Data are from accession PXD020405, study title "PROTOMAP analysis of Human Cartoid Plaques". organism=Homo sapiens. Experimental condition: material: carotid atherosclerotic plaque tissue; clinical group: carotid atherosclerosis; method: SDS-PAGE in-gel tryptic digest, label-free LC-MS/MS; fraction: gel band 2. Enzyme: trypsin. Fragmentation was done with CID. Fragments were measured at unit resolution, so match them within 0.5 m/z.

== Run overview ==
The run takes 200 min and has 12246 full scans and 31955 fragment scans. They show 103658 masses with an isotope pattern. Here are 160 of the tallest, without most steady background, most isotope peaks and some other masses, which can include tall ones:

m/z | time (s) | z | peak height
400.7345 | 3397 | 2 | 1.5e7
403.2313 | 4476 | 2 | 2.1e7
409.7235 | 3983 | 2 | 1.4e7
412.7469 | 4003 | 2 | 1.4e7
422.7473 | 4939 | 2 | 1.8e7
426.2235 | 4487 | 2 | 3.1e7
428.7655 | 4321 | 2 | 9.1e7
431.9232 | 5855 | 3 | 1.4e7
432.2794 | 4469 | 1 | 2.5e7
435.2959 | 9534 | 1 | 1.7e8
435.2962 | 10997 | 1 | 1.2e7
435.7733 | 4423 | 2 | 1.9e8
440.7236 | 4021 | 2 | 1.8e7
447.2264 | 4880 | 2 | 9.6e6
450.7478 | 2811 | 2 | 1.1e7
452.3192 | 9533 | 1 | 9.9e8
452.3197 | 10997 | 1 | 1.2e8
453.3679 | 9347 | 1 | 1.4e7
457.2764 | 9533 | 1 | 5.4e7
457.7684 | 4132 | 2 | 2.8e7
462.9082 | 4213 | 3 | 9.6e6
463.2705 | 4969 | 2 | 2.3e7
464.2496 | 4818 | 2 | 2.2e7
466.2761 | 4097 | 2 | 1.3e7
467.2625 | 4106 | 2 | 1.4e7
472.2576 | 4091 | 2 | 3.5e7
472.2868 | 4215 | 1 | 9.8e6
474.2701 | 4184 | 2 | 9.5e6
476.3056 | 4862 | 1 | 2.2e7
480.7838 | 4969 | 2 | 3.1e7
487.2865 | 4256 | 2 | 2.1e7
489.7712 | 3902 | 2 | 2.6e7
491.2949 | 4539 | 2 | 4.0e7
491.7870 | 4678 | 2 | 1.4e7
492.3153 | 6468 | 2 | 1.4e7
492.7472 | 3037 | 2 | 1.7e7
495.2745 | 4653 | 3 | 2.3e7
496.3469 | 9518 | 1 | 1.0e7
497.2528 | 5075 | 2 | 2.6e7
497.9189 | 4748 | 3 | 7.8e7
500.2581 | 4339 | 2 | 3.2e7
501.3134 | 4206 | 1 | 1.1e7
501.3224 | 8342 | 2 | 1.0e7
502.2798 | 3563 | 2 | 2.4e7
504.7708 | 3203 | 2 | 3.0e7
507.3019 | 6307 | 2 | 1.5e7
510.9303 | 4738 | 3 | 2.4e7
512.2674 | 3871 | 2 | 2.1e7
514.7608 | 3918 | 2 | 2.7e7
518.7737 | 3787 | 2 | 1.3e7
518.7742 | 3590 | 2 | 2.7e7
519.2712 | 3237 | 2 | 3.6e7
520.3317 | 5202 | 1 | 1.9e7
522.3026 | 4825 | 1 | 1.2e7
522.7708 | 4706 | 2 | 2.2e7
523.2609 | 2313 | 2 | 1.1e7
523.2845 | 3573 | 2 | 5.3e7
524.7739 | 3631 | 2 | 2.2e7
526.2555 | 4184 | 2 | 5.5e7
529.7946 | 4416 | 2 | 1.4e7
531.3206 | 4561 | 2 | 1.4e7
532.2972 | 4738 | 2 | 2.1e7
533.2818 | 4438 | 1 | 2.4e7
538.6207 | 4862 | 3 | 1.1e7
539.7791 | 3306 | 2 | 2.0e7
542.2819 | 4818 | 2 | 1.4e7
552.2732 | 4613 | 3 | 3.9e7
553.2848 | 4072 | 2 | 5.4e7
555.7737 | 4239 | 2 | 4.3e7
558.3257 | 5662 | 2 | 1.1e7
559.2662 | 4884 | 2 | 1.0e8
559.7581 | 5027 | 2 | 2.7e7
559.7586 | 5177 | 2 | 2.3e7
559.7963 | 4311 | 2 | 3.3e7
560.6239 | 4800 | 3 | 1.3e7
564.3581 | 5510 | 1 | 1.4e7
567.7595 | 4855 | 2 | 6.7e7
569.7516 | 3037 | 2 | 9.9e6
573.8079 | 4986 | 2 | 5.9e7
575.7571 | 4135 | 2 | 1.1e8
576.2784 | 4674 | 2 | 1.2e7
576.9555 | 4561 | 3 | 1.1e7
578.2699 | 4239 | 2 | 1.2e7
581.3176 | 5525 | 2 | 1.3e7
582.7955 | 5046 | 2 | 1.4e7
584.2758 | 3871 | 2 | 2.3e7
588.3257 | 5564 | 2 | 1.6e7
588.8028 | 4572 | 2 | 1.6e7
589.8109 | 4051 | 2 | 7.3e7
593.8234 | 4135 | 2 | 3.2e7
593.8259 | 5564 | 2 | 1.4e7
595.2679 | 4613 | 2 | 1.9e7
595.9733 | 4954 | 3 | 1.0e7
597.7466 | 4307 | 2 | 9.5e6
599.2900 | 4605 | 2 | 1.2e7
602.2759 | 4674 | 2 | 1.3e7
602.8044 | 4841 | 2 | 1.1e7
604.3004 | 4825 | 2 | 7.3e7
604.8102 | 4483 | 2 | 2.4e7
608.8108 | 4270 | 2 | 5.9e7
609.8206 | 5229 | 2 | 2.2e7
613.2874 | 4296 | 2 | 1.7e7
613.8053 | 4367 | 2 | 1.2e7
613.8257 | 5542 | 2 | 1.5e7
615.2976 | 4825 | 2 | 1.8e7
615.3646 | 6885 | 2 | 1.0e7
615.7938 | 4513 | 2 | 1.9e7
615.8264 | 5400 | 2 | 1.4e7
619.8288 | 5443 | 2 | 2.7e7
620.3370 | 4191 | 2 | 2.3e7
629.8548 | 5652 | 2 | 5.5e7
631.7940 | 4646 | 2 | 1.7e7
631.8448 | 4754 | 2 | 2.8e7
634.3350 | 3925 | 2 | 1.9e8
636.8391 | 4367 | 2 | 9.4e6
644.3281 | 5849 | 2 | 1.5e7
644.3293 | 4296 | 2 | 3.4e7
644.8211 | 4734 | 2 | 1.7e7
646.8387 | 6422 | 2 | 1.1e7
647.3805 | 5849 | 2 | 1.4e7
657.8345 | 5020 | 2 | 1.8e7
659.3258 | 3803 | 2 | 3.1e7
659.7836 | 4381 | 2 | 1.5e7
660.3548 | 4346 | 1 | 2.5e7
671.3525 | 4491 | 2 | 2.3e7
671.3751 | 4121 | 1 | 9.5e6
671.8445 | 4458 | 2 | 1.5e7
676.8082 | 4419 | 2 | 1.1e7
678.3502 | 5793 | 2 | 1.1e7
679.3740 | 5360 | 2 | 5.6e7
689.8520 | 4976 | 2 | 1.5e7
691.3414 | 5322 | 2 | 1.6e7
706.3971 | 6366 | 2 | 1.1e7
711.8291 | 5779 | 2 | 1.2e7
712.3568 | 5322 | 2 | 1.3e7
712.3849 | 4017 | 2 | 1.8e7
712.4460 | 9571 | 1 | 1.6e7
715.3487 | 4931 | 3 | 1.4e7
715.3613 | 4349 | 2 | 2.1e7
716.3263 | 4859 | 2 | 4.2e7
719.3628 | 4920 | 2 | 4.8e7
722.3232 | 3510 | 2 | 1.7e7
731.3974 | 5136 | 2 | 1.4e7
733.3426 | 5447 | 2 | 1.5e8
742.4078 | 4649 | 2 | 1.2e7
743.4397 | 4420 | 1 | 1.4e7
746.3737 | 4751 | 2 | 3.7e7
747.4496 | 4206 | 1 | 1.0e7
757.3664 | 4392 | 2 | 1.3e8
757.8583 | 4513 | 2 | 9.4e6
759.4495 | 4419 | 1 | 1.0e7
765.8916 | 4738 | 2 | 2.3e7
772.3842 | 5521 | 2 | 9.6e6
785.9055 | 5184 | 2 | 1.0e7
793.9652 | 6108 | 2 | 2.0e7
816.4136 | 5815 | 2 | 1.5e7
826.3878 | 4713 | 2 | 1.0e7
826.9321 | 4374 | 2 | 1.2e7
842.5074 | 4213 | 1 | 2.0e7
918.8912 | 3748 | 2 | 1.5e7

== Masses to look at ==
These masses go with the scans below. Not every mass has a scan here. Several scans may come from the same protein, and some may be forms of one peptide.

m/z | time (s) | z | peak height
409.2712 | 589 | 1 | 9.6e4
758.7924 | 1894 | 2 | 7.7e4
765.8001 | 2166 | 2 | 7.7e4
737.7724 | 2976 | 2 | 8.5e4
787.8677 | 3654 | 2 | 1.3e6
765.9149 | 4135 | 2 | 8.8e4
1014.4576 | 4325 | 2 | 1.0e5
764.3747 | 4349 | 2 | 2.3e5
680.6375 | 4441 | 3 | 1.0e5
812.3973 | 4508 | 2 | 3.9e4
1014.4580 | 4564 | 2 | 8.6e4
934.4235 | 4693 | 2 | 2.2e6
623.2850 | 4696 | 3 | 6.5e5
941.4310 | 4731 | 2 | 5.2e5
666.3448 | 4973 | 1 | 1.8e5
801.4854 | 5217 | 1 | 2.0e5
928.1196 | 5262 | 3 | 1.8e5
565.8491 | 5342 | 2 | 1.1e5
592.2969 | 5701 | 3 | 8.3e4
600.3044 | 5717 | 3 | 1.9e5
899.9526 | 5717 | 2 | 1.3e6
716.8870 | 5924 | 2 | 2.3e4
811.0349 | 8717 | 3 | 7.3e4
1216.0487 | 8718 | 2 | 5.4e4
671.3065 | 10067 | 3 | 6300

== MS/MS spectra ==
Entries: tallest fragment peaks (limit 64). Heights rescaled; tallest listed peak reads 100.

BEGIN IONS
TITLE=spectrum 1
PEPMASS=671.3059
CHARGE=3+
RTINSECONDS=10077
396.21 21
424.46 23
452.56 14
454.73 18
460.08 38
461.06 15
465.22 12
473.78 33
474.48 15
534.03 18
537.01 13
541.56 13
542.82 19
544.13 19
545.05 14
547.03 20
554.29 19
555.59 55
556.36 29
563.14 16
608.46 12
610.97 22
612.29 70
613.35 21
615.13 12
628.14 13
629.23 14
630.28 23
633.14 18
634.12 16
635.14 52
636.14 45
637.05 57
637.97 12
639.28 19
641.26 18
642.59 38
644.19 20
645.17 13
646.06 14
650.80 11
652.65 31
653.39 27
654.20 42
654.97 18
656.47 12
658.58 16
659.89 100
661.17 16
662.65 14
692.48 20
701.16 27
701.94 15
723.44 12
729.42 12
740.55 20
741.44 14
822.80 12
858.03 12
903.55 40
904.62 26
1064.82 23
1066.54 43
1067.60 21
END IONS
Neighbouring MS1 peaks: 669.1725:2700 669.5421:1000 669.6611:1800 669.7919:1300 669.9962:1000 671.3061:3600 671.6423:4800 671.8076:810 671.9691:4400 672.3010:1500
Assigned peaks: y6 at 612.29, y7 +Q at 740.55, y8 +Y at 903.55, y9 +Y at 1066.54, y9++ at 534.03, y15++ at 822.80, y16++ +A at 858.03, b5 at 563.14, b8++ +LNG at 424.46, b9++ +V at 473.78, b11++ +YY at 637.05, b12++ +Q at 701.16, b13++ +G at 729.42, y7-NH3 at 723.44, b10++ or y5 at 555.59, y6 iso1 at 613.35, y8 iso1 at 904.62, y9 iso1 at 1067.60
Ranked matches:
* C(+57.02)HAGHLNGVYYQGGTYSK 99%

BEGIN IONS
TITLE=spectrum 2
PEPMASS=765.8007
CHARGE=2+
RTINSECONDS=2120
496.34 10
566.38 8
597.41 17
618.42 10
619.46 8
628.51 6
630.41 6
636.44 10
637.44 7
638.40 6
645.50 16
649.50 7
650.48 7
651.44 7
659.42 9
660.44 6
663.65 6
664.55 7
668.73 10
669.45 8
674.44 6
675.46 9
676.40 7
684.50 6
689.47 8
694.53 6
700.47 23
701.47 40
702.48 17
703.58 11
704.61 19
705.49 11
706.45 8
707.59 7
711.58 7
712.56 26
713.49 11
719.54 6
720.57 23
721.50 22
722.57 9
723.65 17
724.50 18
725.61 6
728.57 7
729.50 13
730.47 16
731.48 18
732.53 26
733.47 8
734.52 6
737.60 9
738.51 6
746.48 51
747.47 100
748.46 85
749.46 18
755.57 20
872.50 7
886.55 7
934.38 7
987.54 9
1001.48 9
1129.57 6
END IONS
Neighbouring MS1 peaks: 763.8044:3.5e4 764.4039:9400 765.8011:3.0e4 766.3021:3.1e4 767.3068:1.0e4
Assigned peaks: y4 at 496.34, y5 +T at 597.41, y6 +D at 712.56, y7 +C(+71.04) at 886.55, y8 +D at 1001.48, y9 +Q at 1129.57, y12++ +PSC(+57.02) at 737.60, b8 at 934.38, y6-H2O at 694.53, b6 or y10++ at 645.50, y6 iso1 at 713.49
Ranked matches:
* GPSC(+57.02)QDC(+71.04)DTGYTR 40%

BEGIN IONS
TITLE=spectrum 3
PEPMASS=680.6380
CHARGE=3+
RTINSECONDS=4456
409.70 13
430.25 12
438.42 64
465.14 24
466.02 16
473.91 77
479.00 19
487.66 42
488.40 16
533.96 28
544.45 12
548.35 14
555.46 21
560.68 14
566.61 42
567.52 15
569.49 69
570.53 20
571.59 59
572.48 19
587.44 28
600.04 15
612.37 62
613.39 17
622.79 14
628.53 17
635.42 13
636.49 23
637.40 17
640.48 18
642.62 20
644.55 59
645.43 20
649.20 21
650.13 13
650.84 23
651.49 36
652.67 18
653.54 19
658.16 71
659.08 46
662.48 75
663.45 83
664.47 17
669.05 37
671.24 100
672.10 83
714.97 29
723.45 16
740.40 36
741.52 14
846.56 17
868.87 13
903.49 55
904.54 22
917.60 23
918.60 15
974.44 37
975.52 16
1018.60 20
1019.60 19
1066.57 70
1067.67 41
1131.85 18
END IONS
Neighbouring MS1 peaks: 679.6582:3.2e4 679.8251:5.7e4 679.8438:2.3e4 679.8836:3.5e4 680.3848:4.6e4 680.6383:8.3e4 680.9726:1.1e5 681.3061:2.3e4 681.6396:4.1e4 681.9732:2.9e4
Assigned peaks: nothing assigned
Ranked matches: no confident match

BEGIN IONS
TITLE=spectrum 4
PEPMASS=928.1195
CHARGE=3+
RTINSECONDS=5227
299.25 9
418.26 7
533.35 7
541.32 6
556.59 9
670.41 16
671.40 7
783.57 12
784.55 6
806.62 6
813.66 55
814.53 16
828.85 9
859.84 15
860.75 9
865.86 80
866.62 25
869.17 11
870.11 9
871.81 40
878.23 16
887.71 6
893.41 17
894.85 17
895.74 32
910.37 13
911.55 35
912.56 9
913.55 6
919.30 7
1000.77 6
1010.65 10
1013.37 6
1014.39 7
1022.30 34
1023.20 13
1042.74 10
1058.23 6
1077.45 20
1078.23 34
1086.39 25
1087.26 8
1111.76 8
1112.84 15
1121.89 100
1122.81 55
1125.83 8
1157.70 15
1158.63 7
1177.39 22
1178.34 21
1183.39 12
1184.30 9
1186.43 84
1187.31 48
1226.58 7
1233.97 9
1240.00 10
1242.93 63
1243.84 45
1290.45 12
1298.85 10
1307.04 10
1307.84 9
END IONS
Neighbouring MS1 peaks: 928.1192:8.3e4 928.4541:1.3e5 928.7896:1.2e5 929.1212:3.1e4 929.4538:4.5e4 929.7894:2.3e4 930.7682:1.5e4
Assigned peaks: y4 at 418.26, y5 +D at 533.35, y6 +H at 670.41, y7 +I at 783.57, y8 +Q at 911.55, y9 +V at 1010.65, y10 +T at 1111.76, y10++ at 556.59, y14++ at 813.66, y17++ +C(+57.02)QE at 1022.30, y18++ +Q at 1086.39, y19++ +A at 1121.89, y20++ +E at 1186.43, y21++ +L at 1242.93, y21+++ at 828.85, y22++ +Q at 1307.04, y22+++ at 871.81, b3 +VAQ at 299.25, b5 +LE at 541.32, b10 at 1157.70, b17++ at 1000.77, b19++ +IH at 1125.83, b20++ +D at 1183.39, b21++ +I at 1240.00, b22++ +T at 1290.45, y15-H2O++ at 869.17, y15++ or b15-H2O++ at 878.23, y6 iso1 at 671.40, y7 iso1 at 784.55, y8 iso1 at 912.56, b10 iso1 at 1158.63
Ranked matches:
* VAQLEAQC(+57.02)QEPC(+71.04)KDTVQIHDITGK 70%

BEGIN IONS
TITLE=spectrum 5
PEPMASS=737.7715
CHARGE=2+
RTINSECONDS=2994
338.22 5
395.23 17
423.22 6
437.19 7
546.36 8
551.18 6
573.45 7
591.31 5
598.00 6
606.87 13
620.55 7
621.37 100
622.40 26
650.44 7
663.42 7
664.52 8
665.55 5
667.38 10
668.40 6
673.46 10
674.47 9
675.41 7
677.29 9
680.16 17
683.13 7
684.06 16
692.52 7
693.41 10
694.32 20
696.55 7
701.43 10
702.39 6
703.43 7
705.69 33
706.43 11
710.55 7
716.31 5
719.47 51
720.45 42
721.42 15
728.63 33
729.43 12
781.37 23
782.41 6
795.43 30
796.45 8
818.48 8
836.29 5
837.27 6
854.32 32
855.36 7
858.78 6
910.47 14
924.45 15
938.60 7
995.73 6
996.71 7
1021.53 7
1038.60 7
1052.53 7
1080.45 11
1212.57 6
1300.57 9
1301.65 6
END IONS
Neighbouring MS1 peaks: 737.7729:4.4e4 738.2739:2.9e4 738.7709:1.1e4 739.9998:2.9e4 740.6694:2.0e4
Assigned peaks: y2 +YR at 338.22, y3 +G at 395.23, y5 +PE at 621.37, y6 +C(+71.04) at 795.43, y7 +E at 924.45, y8 +Q at 1052.53, y9 +C(+57.02) at 1212.57, y9++ at 606.87, y10++ +D at 664.52, b3 +M(+15.99)DC(+57.02) at 423.22, b4 +Q at 551.18, b5 +E at 680.16, b6 +C(+71.04) at 854.32, b8 +PE at 1080.45, b10 +GY at 1300.57, b6-H2O at 836.29, b6-NH3 at 837.27, precursor-H2O++ at 728.63, y5 iso1 at 622.40, y6 iso1 at 796.45, b6 iso1 at 855.36, b10 iso1 at 1301.65
Ranked matches:
* M(+15.99)DC(+57.02)QEC(+71.04)PEGYR 90%

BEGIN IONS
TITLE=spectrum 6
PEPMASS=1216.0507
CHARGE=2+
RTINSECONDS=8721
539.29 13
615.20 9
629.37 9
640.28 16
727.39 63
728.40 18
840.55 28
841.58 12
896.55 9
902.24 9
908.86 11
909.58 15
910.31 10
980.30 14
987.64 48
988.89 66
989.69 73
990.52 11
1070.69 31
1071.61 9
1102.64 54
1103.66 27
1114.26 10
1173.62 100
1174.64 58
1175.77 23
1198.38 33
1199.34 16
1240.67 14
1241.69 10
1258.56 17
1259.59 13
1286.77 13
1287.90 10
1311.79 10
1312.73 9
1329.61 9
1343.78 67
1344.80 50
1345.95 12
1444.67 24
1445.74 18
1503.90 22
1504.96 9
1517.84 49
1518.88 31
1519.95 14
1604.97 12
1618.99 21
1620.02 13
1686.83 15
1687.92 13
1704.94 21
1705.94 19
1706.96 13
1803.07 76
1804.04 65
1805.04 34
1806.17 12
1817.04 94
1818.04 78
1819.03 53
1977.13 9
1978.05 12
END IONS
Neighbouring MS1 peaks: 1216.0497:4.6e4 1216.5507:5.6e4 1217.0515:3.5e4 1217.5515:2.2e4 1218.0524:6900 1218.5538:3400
Assigned peaks: y4 at 539.29, y5 +T at 640.28, y6 +S at 727.39, y7 +L at 840.55, y8 +F at 987.64, y9 +D at 1102.64, y10 +A at 1173.62, y11 +I at 1286.77, y12 +G at 1343.78, y13 +C(+57.02) at 1503.90, y14 +T at 1604.97, y15 +T at 1705.94, y16 +P at 1803.07, y16++ at 902.24, y17 +C(+71.04) at 1977.13, y17++ at 988.89, y18++ +Y at 1070.69, y19++ +S at 1114.26, b5 at 629.37, b11 at 1258.56, b12 +A at 1329.61, b13 +D at 1444.67, b15 +FL at 1704.94, b11-H2O at 1240.67, b15-H2O at 1686.83, y6 iso1 at 728.40, y7 iso1 at 841.58, y9 iso1 at 1103.66, y10 iso1 at 1174.64, b11-H2O iso1 at 1241.69, b11 iso1 at 1259.59, y11 iso1 at 1287.90, y12 iso1 at 1344.80, b13 iso1 at 1445.74, y13 iso1 at 1504.96, y15 iso1 at 1706.96, y16 iso1 at 1804.04, y17 iso1 at 1978.05
Ranked matches:
* FGSYC(+71.04)PTTC(+57.02)GIADFLSTYQTK 90%

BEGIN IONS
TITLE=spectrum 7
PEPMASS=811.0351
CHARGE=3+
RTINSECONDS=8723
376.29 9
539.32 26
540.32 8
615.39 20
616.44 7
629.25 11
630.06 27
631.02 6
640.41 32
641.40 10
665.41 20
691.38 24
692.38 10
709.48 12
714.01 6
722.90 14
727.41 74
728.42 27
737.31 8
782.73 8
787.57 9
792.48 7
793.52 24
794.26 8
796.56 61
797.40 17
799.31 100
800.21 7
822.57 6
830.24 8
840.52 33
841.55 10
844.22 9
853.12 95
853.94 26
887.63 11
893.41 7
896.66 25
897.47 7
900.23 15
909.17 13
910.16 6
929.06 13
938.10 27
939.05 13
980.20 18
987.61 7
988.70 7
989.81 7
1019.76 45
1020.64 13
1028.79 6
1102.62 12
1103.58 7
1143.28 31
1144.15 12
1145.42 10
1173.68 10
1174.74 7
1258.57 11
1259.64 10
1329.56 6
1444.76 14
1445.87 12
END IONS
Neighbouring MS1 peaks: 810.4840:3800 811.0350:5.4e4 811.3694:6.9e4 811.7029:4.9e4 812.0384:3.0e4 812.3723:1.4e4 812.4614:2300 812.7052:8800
The same neutral mass as scan 6, at another charge and at about the same time. Shared peaks include scan 6's b13, y4, y5, y6, y7, y8, y9 and y10.
Assigned peaks: y3 +QTK at 376.29, y4 +Y at 539.32, y5 +T at 640.41, y6 +S at 727.41, y7 +L at 840.52, y8 +F at 987.61, y9 +D at 1102.62, y10 +A at 1173.68, b5 at 629.25, b10 at 1145.42, b11 +I at 1258.57, b11++ at 630.06, b12 +A at 1329.56, b12++ at 665.41, b13 +D at 1444.76, b13++ at 722.90, b14++ +F at 796.56, b15++ +L at 853.12, b16++ +S at 896.66, b18++ +TY at 1028.79, b20++ +QT at 1143.28, y6-H2O at 709.48, y7-H2O at 822.57, y17-H2O++ at 980.20, b13-H2O++ at 714.01, b14-H2O++ at 787.57, b16-H2O++ at 887.63, b17-H2O++ at 938.10, b18-H2O++ at 1019.76, y4 iso1 at 540.32, y5 iso1 at 641.40, y6 iso1 at 728.42, y7 iso1 at 841.55, y9 iso1 at 1103.58, y10 iso1 at 1174.74, b11 iso1 at 1259.64, b13 iso1 at 1445.87
Ranked matches:
* FGSYC(+71.04)PTTC(+57.02)GIADFLSTYQTK 80%

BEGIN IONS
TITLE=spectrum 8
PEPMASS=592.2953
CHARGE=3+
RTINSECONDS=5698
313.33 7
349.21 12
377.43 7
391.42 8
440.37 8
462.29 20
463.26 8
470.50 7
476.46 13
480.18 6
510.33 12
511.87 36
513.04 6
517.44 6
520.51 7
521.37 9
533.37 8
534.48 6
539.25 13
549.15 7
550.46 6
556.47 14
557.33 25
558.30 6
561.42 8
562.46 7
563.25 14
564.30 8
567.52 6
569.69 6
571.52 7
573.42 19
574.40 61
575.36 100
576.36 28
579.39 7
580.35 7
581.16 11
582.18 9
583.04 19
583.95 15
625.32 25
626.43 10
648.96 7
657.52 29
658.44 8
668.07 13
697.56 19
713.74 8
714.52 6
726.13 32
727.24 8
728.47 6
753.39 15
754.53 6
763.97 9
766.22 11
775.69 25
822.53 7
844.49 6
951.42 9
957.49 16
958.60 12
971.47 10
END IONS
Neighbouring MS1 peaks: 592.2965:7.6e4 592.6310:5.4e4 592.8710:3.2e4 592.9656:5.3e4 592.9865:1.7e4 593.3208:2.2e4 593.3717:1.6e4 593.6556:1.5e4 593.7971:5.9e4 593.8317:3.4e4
Assigned peaks: y2 +C(+71.04)R at 349.21, y3 +L at 462.29, y4 +Y at 625.32, y4++ at 313.33, y5 +Q at 753.39, b5 at 510.33, b9 at 951.42, b9++ at 476.46, b10++ +A at 511.87, b12++ +QY at 657.52, a6 at 579.39, y3 iso1 at 463.26, y4 iso1 at 626.43, y5 iso1 at 754.53
Ranked matches:
* LPAVEPTDQAQYLC(+71.04)R 75%

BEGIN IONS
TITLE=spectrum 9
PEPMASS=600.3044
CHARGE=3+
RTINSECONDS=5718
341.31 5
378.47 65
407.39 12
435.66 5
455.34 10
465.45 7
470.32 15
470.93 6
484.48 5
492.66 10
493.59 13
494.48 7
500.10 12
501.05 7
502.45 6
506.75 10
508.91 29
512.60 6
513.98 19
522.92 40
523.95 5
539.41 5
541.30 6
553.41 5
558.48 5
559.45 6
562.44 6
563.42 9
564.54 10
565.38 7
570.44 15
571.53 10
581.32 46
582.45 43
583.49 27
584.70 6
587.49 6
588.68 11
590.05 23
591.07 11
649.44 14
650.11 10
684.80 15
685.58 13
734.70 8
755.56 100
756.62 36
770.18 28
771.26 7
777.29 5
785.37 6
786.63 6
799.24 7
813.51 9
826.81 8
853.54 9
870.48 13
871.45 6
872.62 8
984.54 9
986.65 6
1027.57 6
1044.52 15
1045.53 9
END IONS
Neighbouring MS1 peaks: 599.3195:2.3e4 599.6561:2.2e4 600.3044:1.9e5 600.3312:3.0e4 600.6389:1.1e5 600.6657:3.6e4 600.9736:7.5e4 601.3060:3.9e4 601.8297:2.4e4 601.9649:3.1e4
Assigned peaks: y5 at 559.45, y7 +PV at 755.56, y7++ at 378.47, y8++ +C(+71.04) at 465.45, y9 +G at 986.65, y10++ +E at 558.48, y14++ at 786.63, b4 at 455.34, b5 +D at 570.44, b7 +NE at 813.51, b7++ at 407.39, b8 +G at 870.48, b9 +C(+71.04) at 1044.52, b9++ at 522.92, y3-H2O at 341.31, b5-NH3 at 553.41, b9-H2O++ at 513.98, b10-H2O++ at 562.44, y7 iso1 at 756.62, b8 iso1 at 871.45, b9 iso1 at 1045.53
Ranked matches:
* VQVQDNEGC(+71.04)PVEALVK 90%

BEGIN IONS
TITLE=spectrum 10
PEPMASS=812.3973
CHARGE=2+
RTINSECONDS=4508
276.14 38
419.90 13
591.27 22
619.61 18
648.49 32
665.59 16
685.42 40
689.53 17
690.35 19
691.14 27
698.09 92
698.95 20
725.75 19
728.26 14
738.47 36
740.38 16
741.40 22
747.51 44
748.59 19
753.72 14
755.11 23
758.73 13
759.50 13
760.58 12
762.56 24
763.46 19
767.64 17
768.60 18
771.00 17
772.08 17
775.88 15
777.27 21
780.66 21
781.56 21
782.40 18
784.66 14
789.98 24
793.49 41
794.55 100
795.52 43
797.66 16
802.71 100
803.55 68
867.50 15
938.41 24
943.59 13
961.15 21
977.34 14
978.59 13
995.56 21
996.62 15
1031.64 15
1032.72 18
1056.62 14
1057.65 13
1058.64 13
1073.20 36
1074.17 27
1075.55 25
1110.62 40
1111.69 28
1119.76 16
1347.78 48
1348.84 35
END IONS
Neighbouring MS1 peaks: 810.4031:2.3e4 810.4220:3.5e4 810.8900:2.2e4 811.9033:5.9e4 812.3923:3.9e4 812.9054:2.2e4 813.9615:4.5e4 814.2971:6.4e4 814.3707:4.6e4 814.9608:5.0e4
Assigned peaks: y2 +TR at 276.14, y5 +TVD at 591.27, y6 +F at 738.47, y7 +E at 867.50, y8 +Q at 995.56, y9 +D at 1110.62, y11++ +GK at 648.49, y12++ +V at 698.09, y13++ +E at 762.56, b9 at 1032.72, b12 +TVD at 1347.78, precursor-H2O++ at 802.71, y8 iso1 at 996.62, y9 iso1 at 1111.69, b12 iso1 at 1348.84
Ranked matches:
* VEVGKDQEFTVDTR picked at isotope +1 70%

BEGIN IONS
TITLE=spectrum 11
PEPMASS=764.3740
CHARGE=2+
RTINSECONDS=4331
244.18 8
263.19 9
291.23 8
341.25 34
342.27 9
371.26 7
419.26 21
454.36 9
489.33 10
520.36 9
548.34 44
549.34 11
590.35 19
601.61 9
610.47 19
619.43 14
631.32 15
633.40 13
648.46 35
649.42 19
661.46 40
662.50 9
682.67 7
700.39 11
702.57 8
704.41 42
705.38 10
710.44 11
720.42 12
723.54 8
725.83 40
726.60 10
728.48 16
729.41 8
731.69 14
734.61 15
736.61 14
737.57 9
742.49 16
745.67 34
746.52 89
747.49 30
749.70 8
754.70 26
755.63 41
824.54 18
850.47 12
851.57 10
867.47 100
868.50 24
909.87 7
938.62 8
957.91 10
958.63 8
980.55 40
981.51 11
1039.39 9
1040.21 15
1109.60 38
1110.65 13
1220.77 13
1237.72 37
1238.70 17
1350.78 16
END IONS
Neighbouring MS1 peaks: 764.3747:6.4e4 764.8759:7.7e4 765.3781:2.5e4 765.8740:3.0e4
Assigned peaks: nothing assigned
Ranked matches: unidentified

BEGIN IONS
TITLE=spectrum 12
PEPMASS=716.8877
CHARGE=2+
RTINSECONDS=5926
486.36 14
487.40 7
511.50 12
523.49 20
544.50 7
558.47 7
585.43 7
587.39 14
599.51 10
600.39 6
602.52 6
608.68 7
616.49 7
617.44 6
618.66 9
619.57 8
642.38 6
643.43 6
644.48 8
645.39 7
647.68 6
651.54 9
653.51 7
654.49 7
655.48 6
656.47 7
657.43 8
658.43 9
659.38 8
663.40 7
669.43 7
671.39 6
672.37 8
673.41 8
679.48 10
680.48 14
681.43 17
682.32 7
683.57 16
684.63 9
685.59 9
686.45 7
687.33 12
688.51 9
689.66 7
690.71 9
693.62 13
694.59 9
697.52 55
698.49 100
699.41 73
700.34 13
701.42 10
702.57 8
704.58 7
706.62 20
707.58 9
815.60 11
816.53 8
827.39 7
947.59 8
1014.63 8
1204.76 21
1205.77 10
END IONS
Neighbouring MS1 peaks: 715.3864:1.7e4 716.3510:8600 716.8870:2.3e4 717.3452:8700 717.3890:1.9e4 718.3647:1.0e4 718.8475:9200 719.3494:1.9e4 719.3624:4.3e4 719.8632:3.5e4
Assigned peaks: y4 at 486.36, y5 +L at 599.51, y7 +TD at 815.60, y9 +AQ at 1014.63, b9 at 947.59, b11 +KE at 1204.76, y6-NH3 at 697.52, b11 iso1 at 1205.77
Ranked matches:
* FTAVAQTDLKEPL 98%

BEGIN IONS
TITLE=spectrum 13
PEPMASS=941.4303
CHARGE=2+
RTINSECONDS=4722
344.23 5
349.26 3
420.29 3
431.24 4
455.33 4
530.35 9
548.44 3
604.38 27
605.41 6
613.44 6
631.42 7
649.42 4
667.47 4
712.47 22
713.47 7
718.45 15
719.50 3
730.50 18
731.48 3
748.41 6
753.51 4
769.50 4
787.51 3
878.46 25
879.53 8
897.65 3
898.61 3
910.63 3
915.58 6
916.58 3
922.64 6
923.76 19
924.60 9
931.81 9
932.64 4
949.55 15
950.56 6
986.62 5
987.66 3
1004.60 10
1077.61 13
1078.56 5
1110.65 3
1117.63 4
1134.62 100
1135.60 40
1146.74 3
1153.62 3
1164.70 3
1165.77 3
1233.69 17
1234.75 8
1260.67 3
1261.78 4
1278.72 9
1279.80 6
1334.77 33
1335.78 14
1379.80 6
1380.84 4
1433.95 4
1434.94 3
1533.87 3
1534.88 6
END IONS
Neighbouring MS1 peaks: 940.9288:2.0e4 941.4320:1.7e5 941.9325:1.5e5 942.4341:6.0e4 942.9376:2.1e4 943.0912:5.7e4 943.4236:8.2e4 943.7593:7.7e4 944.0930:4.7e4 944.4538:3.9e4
Assigned peaks: y2 +C(+71.04)R at 349.26, y3 +A at 420.29, y5 +PS at 604.38, y6 +N at 718.45, y7 +C(+57.02) at 878.46, y8 +A at 949.55, y9 +Q at 1077.61, y10 +G at 1134.62, y11 +V at 1233.69, y12 +T at 1334.77, y14 +TV at 1534.88, b5 at 548.44, b6 +T at 649.42, b7 +V at 748.41, b10 +GQA at 1004.60, b11 +C(+57.02) at 1164.70, b12 +N at 1278.72, b15 +PSA at 1533.87, y10-NH3 at 1117.63, b4-H2O at 431.24, b5-H2O at 530.35, b6-H2O at 631.42, b7-H2O at 730.50, b8-H2O at 787.51, b9-H2O at 915.58, b10-H2O at 986.62, b11-H2O at 1146.74, b12-H2O at 1260.67, b12-NH3 at 1261.78, y5 iso1 at 605.41, y6 iso1 at 719.50, y7 iso1 at 879.53, y8 iso1 at 950.56, y9 iso1 at 1078.56, y10 iso1 at 1135.60, b11 iso1 at 1165.77, y11 iso1 at 1234.75, b12 iso1 at 1279.80, y12 iso1 at 1335.78
Ranked matches:
* SPYTVTVGQAC(+57.02)NPSAC(+71.04)R 70%

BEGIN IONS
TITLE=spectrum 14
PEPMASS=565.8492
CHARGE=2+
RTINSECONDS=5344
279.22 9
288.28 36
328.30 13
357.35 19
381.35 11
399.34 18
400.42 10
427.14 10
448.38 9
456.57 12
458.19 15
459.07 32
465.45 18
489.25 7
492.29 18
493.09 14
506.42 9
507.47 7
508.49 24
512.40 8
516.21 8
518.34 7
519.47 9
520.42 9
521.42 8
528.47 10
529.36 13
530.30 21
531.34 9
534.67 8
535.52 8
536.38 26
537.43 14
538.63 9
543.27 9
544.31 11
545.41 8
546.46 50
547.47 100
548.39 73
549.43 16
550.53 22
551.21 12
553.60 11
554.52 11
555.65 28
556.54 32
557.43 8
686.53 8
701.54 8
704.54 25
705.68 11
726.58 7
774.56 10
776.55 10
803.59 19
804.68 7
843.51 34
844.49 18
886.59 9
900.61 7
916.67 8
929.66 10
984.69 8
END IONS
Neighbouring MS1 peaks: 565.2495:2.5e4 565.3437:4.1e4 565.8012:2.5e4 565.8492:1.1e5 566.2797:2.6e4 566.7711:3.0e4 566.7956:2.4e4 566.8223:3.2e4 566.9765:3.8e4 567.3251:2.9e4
Assigned peaks: y3 +PLK at 357.35, y6 +HPL at 704.54, y7 +V at 803.59, y8 +I at 916.67, y8++ at 459.07, y9++ +V at 508.49, b3 +DVI at 328.30, b4 +V at 427.14, b7 +HPL at 774.56, b9 +PL at 984.69, y6-H2O at 686.53, b5-H2O at 546.46, a4 at 399.34, precursor-H2O++ at 556.54, y6 iso1 at 705.68, y7 iso1 at 804.68
Ranked matches:
* DVIVHPLPLK 99%

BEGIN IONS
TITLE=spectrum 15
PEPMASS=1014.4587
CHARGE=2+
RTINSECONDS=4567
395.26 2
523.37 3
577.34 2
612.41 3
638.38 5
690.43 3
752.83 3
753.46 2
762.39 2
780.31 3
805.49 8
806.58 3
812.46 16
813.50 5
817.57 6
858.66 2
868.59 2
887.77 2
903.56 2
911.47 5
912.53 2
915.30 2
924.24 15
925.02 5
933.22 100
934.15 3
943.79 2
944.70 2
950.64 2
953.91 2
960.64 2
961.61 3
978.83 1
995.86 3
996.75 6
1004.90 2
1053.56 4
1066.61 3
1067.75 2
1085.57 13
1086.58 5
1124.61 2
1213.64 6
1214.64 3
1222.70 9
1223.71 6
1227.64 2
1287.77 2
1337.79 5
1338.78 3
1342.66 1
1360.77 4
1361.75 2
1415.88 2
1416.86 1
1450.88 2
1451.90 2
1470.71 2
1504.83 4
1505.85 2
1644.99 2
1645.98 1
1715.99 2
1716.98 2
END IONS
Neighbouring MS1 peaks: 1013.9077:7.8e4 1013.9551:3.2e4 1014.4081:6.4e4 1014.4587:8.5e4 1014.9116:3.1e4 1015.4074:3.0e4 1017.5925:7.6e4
Assigned peaks: nothing assigned
Ranked matches: no peptide assigned

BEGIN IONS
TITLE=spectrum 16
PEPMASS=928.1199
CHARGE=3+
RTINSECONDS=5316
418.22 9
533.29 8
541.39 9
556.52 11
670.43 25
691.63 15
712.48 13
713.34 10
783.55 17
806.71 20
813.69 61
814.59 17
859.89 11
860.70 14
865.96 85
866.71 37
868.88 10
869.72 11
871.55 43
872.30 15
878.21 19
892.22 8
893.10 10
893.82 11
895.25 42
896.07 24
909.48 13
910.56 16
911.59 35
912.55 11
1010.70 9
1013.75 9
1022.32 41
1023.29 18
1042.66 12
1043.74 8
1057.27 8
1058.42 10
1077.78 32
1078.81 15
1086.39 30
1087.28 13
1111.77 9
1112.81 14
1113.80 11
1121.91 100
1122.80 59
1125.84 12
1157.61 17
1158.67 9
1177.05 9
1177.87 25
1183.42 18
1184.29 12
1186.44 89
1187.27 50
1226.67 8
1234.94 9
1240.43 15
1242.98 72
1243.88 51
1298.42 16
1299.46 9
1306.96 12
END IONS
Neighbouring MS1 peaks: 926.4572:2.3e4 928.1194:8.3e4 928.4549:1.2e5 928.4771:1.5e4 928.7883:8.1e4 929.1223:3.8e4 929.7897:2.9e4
Assigned peaks: y4 at 418.22, y5 +D at 533.29, y6 +H at 670.43, y7 +I at 783.55, y8 +Q at 911.59, y9 +V at 1010.70, y10 +T at 1111.77, y10++ at 556.52, y11 +D at 1226.67, y14++ +PC(+71.04)K at 813.69, y17++ +C(+57.02)QE at 1022.32, y18++ +Q at 1086.39, y19++ +A at 1121.91, y20++ +E at 1186.44, y21++ +L at 1242.98, y22++ +Q at 1306.96, y22+++ at 871.55, y23+++ +A at 895.25, b5 at 541.39, b10 at 1157.61, b18++ at 1057.27, b19++ +H at 1125.84, b20++ +D at 1183.42, b22+++ +IT at 860.70, y15++ or b15-H2O++ at 878.21, y8 iso1 at 912.55, b10 iso1 at 1158.67
Ranked matches:
* VAQLEAQC(+57.02)QEPC(+71.04)KDTVQIHDITGK 70%

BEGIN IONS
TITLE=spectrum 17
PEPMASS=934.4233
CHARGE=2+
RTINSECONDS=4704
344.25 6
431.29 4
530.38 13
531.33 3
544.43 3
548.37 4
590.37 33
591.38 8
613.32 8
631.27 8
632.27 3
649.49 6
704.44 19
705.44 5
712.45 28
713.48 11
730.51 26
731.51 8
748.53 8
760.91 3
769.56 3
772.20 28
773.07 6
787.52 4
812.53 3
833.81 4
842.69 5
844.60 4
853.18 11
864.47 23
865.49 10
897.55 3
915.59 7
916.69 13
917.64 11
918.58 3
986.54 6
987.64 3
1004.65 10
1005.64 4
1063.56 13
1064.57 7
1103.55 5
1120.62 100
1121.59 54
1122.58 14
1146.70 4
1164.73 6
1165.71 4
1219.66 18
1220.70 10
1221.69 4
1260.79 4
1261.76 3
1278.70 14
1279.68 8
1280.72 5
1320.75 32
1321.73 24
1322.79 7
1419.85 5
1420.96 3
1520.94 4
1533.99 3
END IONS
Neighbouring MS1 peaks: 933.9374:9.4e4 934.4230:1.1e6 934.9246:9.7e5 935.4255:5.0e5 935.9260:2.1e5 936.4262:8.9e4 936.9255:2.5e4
Assigned peaks: y5 at 590.37, y6 +N at 704.44, y7 +C(+57.02) at 864.47, y9 +QA at 1063.56, y10 +G at 1120.62, y11 +V at 1219.66, y12 +T at 1320.75, y13 +V at 1419.85, y14 +T at 1520.94, y14++ at 760.91, y15++ +Y at 842.69, b5 at 548.37, b6 +T at 649.49, b7 +V at 748.53, b10 +GQA at 1004.65, b11 +C(+57.02) at 1164.73, b12 +N at 1278.70, y10-NH3 at 1103.55, b4-H2O at 431.29, b5-H2O at 530.38, b7-H2O at 730.51, b8-H2O at 787.52, b9-H2O at 915.59, b9-NH3 at 916.69, b10-H2O at 986.54, b11-H2O at 1146.70, b12-H2O at 1260.79, y5 iso1 at 591.38, y6 iso1 at 705.44, y7 iso1 at 865.49, b10 iso1 at 1005.64, y9 iso1 at 1064.57, y10 iso1 at 1121.59, b11 iso1 at 1165.71, y11 iso1 at 1220.70, b12 iso1 at 1279.68, y12 iso1 at 1321.73, y13 iso1 at 1420.96
Ranked matches:
* SPYTVTVGQAC(+57.02)NPSAC(+57.02)R 99%

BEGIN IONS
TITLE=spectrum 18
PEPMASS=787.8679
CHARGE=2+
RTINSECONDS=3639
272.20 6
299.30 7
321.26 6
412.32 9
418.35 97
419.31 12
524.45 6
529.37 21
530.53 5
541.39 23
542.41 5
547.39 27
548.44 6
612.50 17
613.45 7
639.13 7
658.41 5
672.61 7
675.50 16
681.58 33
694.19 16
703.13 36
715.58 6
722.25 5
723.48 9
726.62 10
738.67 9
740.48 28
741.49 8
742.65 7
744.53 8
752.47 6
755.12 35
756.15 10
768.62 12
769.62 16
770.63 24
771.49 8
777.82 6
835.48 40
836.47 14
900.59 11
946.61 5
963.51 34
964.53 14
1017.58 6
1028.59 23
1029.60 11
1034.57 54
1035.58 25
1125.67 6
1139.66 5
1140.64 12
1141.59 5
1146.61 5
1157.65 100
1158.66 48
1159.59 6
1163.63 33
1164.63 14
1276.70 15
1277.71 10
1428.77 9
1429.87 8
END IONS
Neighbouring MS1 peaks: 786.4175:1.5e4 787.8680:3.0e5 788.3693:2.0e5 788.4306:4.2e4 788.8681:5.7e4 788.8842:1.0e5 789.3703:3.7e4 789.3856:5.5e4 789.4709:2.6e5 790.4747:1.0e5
Assigned peaks: y2 +C(+71.04)K at 321.26, y3 +P at 418.35, y4 +E at 547.39, y5 +Q at 675.50, y6 +C(+57.02) at 835.48, y7 +Q at 963.51, y8 +A at 1034.57, y9 +E at 1163.63, y10 +L at 1276.70, y10++ at 639.13, y11++ +Q at 703.13, y12++ +A at 738.67, b3 +VAQ at 299.30, b4 +L at 412.32, b5 +E at 541.39, b6 +A at 612.50, b7 +Q at 740.48, b8 +C(+57.02) at 900.59, b9 +Q at 1028.59, b10 +E at 1157.65, b12 +PC(+71.04) at 1428.77, y4-H2O at 529.37, y5-NH3 at 658.41, y7-NH3 at 946.61, y8-NH3 at 1017.58, y9-NH3 at 1146.61, b5-NH3 at 524.45, b7-NH3 at 723.48, b10-H2O at 1139.66, b10-NH3 at 1140.64, y3 iso1 at 419.31, y4-H2O iso1 at 530.53, b5 iso1 at 542.41, y4 iso1 at 548.44, b6 iso1 at 613.45, b7 iso1 at 741.49, y6 iso1 at 836.47, y7 iso1 at 964.53, b9 iso1 at 1029.60, y8 iso1 at 1035.58, b10-NH3 iso1 at 1141.59, b10 iso1 at 1158.66, y9 iso1 at 1164.63, y10 iso1 at 1277.71, b12 iso1 at 1429.87
Ranked matches:
* VAQLEAQC(+57.02)QEPC(+71.04)K 90%

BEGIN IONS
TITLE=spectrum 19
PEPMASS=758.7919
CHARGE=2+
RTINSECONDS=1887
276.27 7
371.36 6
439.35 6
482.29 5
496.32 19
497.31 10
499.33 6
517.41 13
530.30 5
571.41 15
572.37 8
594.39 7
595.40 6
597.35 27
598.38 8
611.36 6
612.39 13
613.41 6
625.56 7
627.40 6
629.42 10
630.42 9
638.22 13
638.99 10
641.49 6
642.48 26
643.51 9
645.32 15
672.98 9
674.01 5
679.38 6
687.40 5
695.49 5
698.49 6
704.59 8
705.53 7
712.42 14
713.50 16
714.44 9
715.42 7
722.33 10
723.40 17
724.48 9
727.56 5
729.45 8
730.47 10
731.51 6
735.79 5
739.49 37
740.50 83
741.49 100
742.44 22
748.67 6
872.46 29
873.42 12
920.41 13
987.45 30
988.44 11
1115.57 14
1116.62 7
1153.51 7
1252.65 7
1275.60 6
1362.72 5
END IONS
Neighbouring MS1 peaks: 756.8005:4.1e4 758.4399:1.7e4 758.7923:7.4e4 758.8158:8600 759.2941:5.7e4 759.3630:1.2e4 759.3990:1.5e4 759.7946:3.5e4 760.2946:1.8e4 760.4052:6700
Assigned peaks: y2 +TR at 276.27, y3 +Y at 439.35, y4 +G at 496.32, y5 +T at 597.35, y6 +D at 712.42, y7 +C(+57.02) at 872.46, y8 +D at 987.45, y9 +Q at 1115.57, y10 +C(+57.02) at 1275.60, y11 +S at 1362.72, y12++ +P at 730.47, b5 at 530.30, b6 +D at 645.32, b8 +C(+57.02)D at 920.41, y6-NH3 at 695.49, y10-H2O++ at 629.42, y11-H2O++ at 672.98, b6-H2O at 627.40, y5 iso1 at 598.38, y7 iso1 at 873.42, y8 iso1 at 988.44, y9 iso1 at 1116.62
Ranked matches:
* GPSC(+57.02)QDC(+57.02)DTGYTR 99%

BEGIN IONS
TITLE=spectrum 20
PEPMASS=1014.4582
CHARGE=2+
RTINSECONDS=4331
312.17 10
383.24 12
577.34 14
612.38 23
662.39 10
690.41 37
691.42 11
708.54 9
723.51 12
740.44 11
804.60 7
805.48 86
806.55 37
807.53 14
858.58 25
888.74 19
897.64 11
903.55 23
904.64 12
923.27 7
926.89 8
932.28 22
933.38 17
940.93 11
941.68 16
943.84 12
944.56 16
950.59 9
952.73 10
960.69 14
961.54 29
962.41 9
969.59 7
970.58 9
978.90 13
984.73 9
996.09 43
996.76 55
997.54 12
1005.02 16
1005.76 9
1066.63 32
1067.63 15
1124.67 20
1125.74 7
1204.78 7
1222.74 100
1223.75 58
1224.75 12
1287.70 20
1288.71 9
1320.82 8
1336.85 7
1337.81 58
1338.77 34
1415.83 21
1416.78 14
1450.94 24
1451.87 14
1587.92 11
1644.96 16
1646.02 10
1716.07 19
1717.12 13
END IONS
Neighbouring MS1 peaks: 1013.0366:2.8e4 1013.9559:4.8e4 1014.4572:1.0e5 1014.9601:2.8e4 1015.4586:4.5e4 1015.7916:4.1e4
Assigned peaks: y6 at 612.38, y7 +Q at 740.44, y8 +Y at 903.55, y9 +Y at 1066.63, y11 +GV at 1222.74, y12 +N at 1336.85, b11 at 1288.71, b12 +Q at 1416.78, b17++ at 941.68, y7-NH3 at 723.51, y11-H2O at 1204.78, b9-H2O at 944.56, precursor-H2O++ at 1005.76, y8 iso1 at 904.64, y9 iso1 at 1067.63, y11 iso1 at 1223.75
Ranked matches:
* C(+57.02)H(+15.99)AGHLNGVYYQGGTYSK 20%
* C(+57.02)HAGH(+15.99)LNGVYYQGGTYSK 15%
The doubt is over which residue is modified.

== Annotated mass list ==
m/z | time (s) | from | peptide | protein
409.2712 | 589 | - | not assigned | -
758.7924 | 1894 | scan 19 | GPSC(+57.02)QDC(+57.02)DTGYTR | HSPG2
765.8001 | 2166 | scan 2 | GPSC(+57.02)QDC(+71.04)DTGYTR (only a guess) | HSPG2, if the peptide is right
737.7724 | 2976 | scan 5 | M(+15.99)DC(+57.02)QEC(+71.04)PEGYR | FLNA
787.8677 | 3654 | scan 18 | VAQLEAQC(+57.02)QEPC(+71.04)K | FGG
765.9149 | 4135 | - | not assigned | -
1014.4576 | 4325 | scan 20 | C(+57.02)H(+15.99)AGHLNGVYYQGGTYSK (only a guess) | FGG, if the peptide is right
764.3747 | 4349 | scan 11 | not assigned | -
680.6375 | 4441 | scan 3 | not assigned | -
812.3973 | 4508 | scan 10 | VEVGKDQEFTVDTR picked at isotope +1 (uncertain) | FLNB, if the peptide is right
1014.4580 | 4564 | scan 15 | not assigned | -
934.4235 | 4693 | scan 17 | SPYTVTVGQAC(+57.02)NPSAC(+57.02)R | FLNA
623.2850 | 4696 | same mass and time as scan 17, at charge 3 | SPYTVTVGQAC(+57.02)NPSAC(+57.02)R | FLNA
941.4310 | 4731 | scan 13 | SPYTVTVGQAC(+57.02)NPSAC(+71.04)R (uncertain) | FLNA, if the peptide is right
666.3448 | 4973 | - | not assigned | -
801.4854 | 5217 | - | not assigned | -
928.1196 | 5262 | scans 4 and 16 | VAQLEAQC(+57.02)QEPC(+71.04)KDTVQIHDITGK (uncertain) | FGG, if the peptide is right
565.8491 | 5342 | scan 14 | DVIVHPLPLK | ADGRF5
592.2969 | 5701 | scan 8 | LPAVEPTDQAQYLC(+71.04)R (uncertain) | HSPG2, if the peptide is right
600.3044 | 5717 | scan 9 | VQVQDNEGC(+71.04)PVEALVK | FLNA
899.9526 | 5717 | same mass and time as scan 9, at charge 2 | VQVQDNEGC(+71.04)PVEALVK | FLNA
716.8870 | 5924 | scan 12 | FTAVAQTDLKEPL | SERPINE2
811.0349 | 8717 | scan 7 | FGSYC(+71.04)PTTC(+57.02)GIADFLSTYQTK (uncertain) | FGG, if the peptide is right
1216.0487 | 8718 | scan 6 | FGSYC(+71.04)PTTC(+57.02)GIADFLSTYQTK | FGG
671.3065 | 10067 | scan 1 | C(+57.02)HAGHLNGVYYQGGTYSK | FGG

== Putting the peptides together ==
- Scans 1, 6 and 18: 3 peptides of Fibrinogen gamma chain (FGG, P02679). These scans cover residues 41-61, 154-166 and 365-382 of its 453 residues. Scans 4, 7, 16 and 20 may belong here too.
- Scans 5, 9 and 17: 3 peptides of Filamin-A (FLNA, P21333). These scans cover residues 468-484, 709-724 and 2474-2484 of its 2647 residues. Scan 13 may belong here too.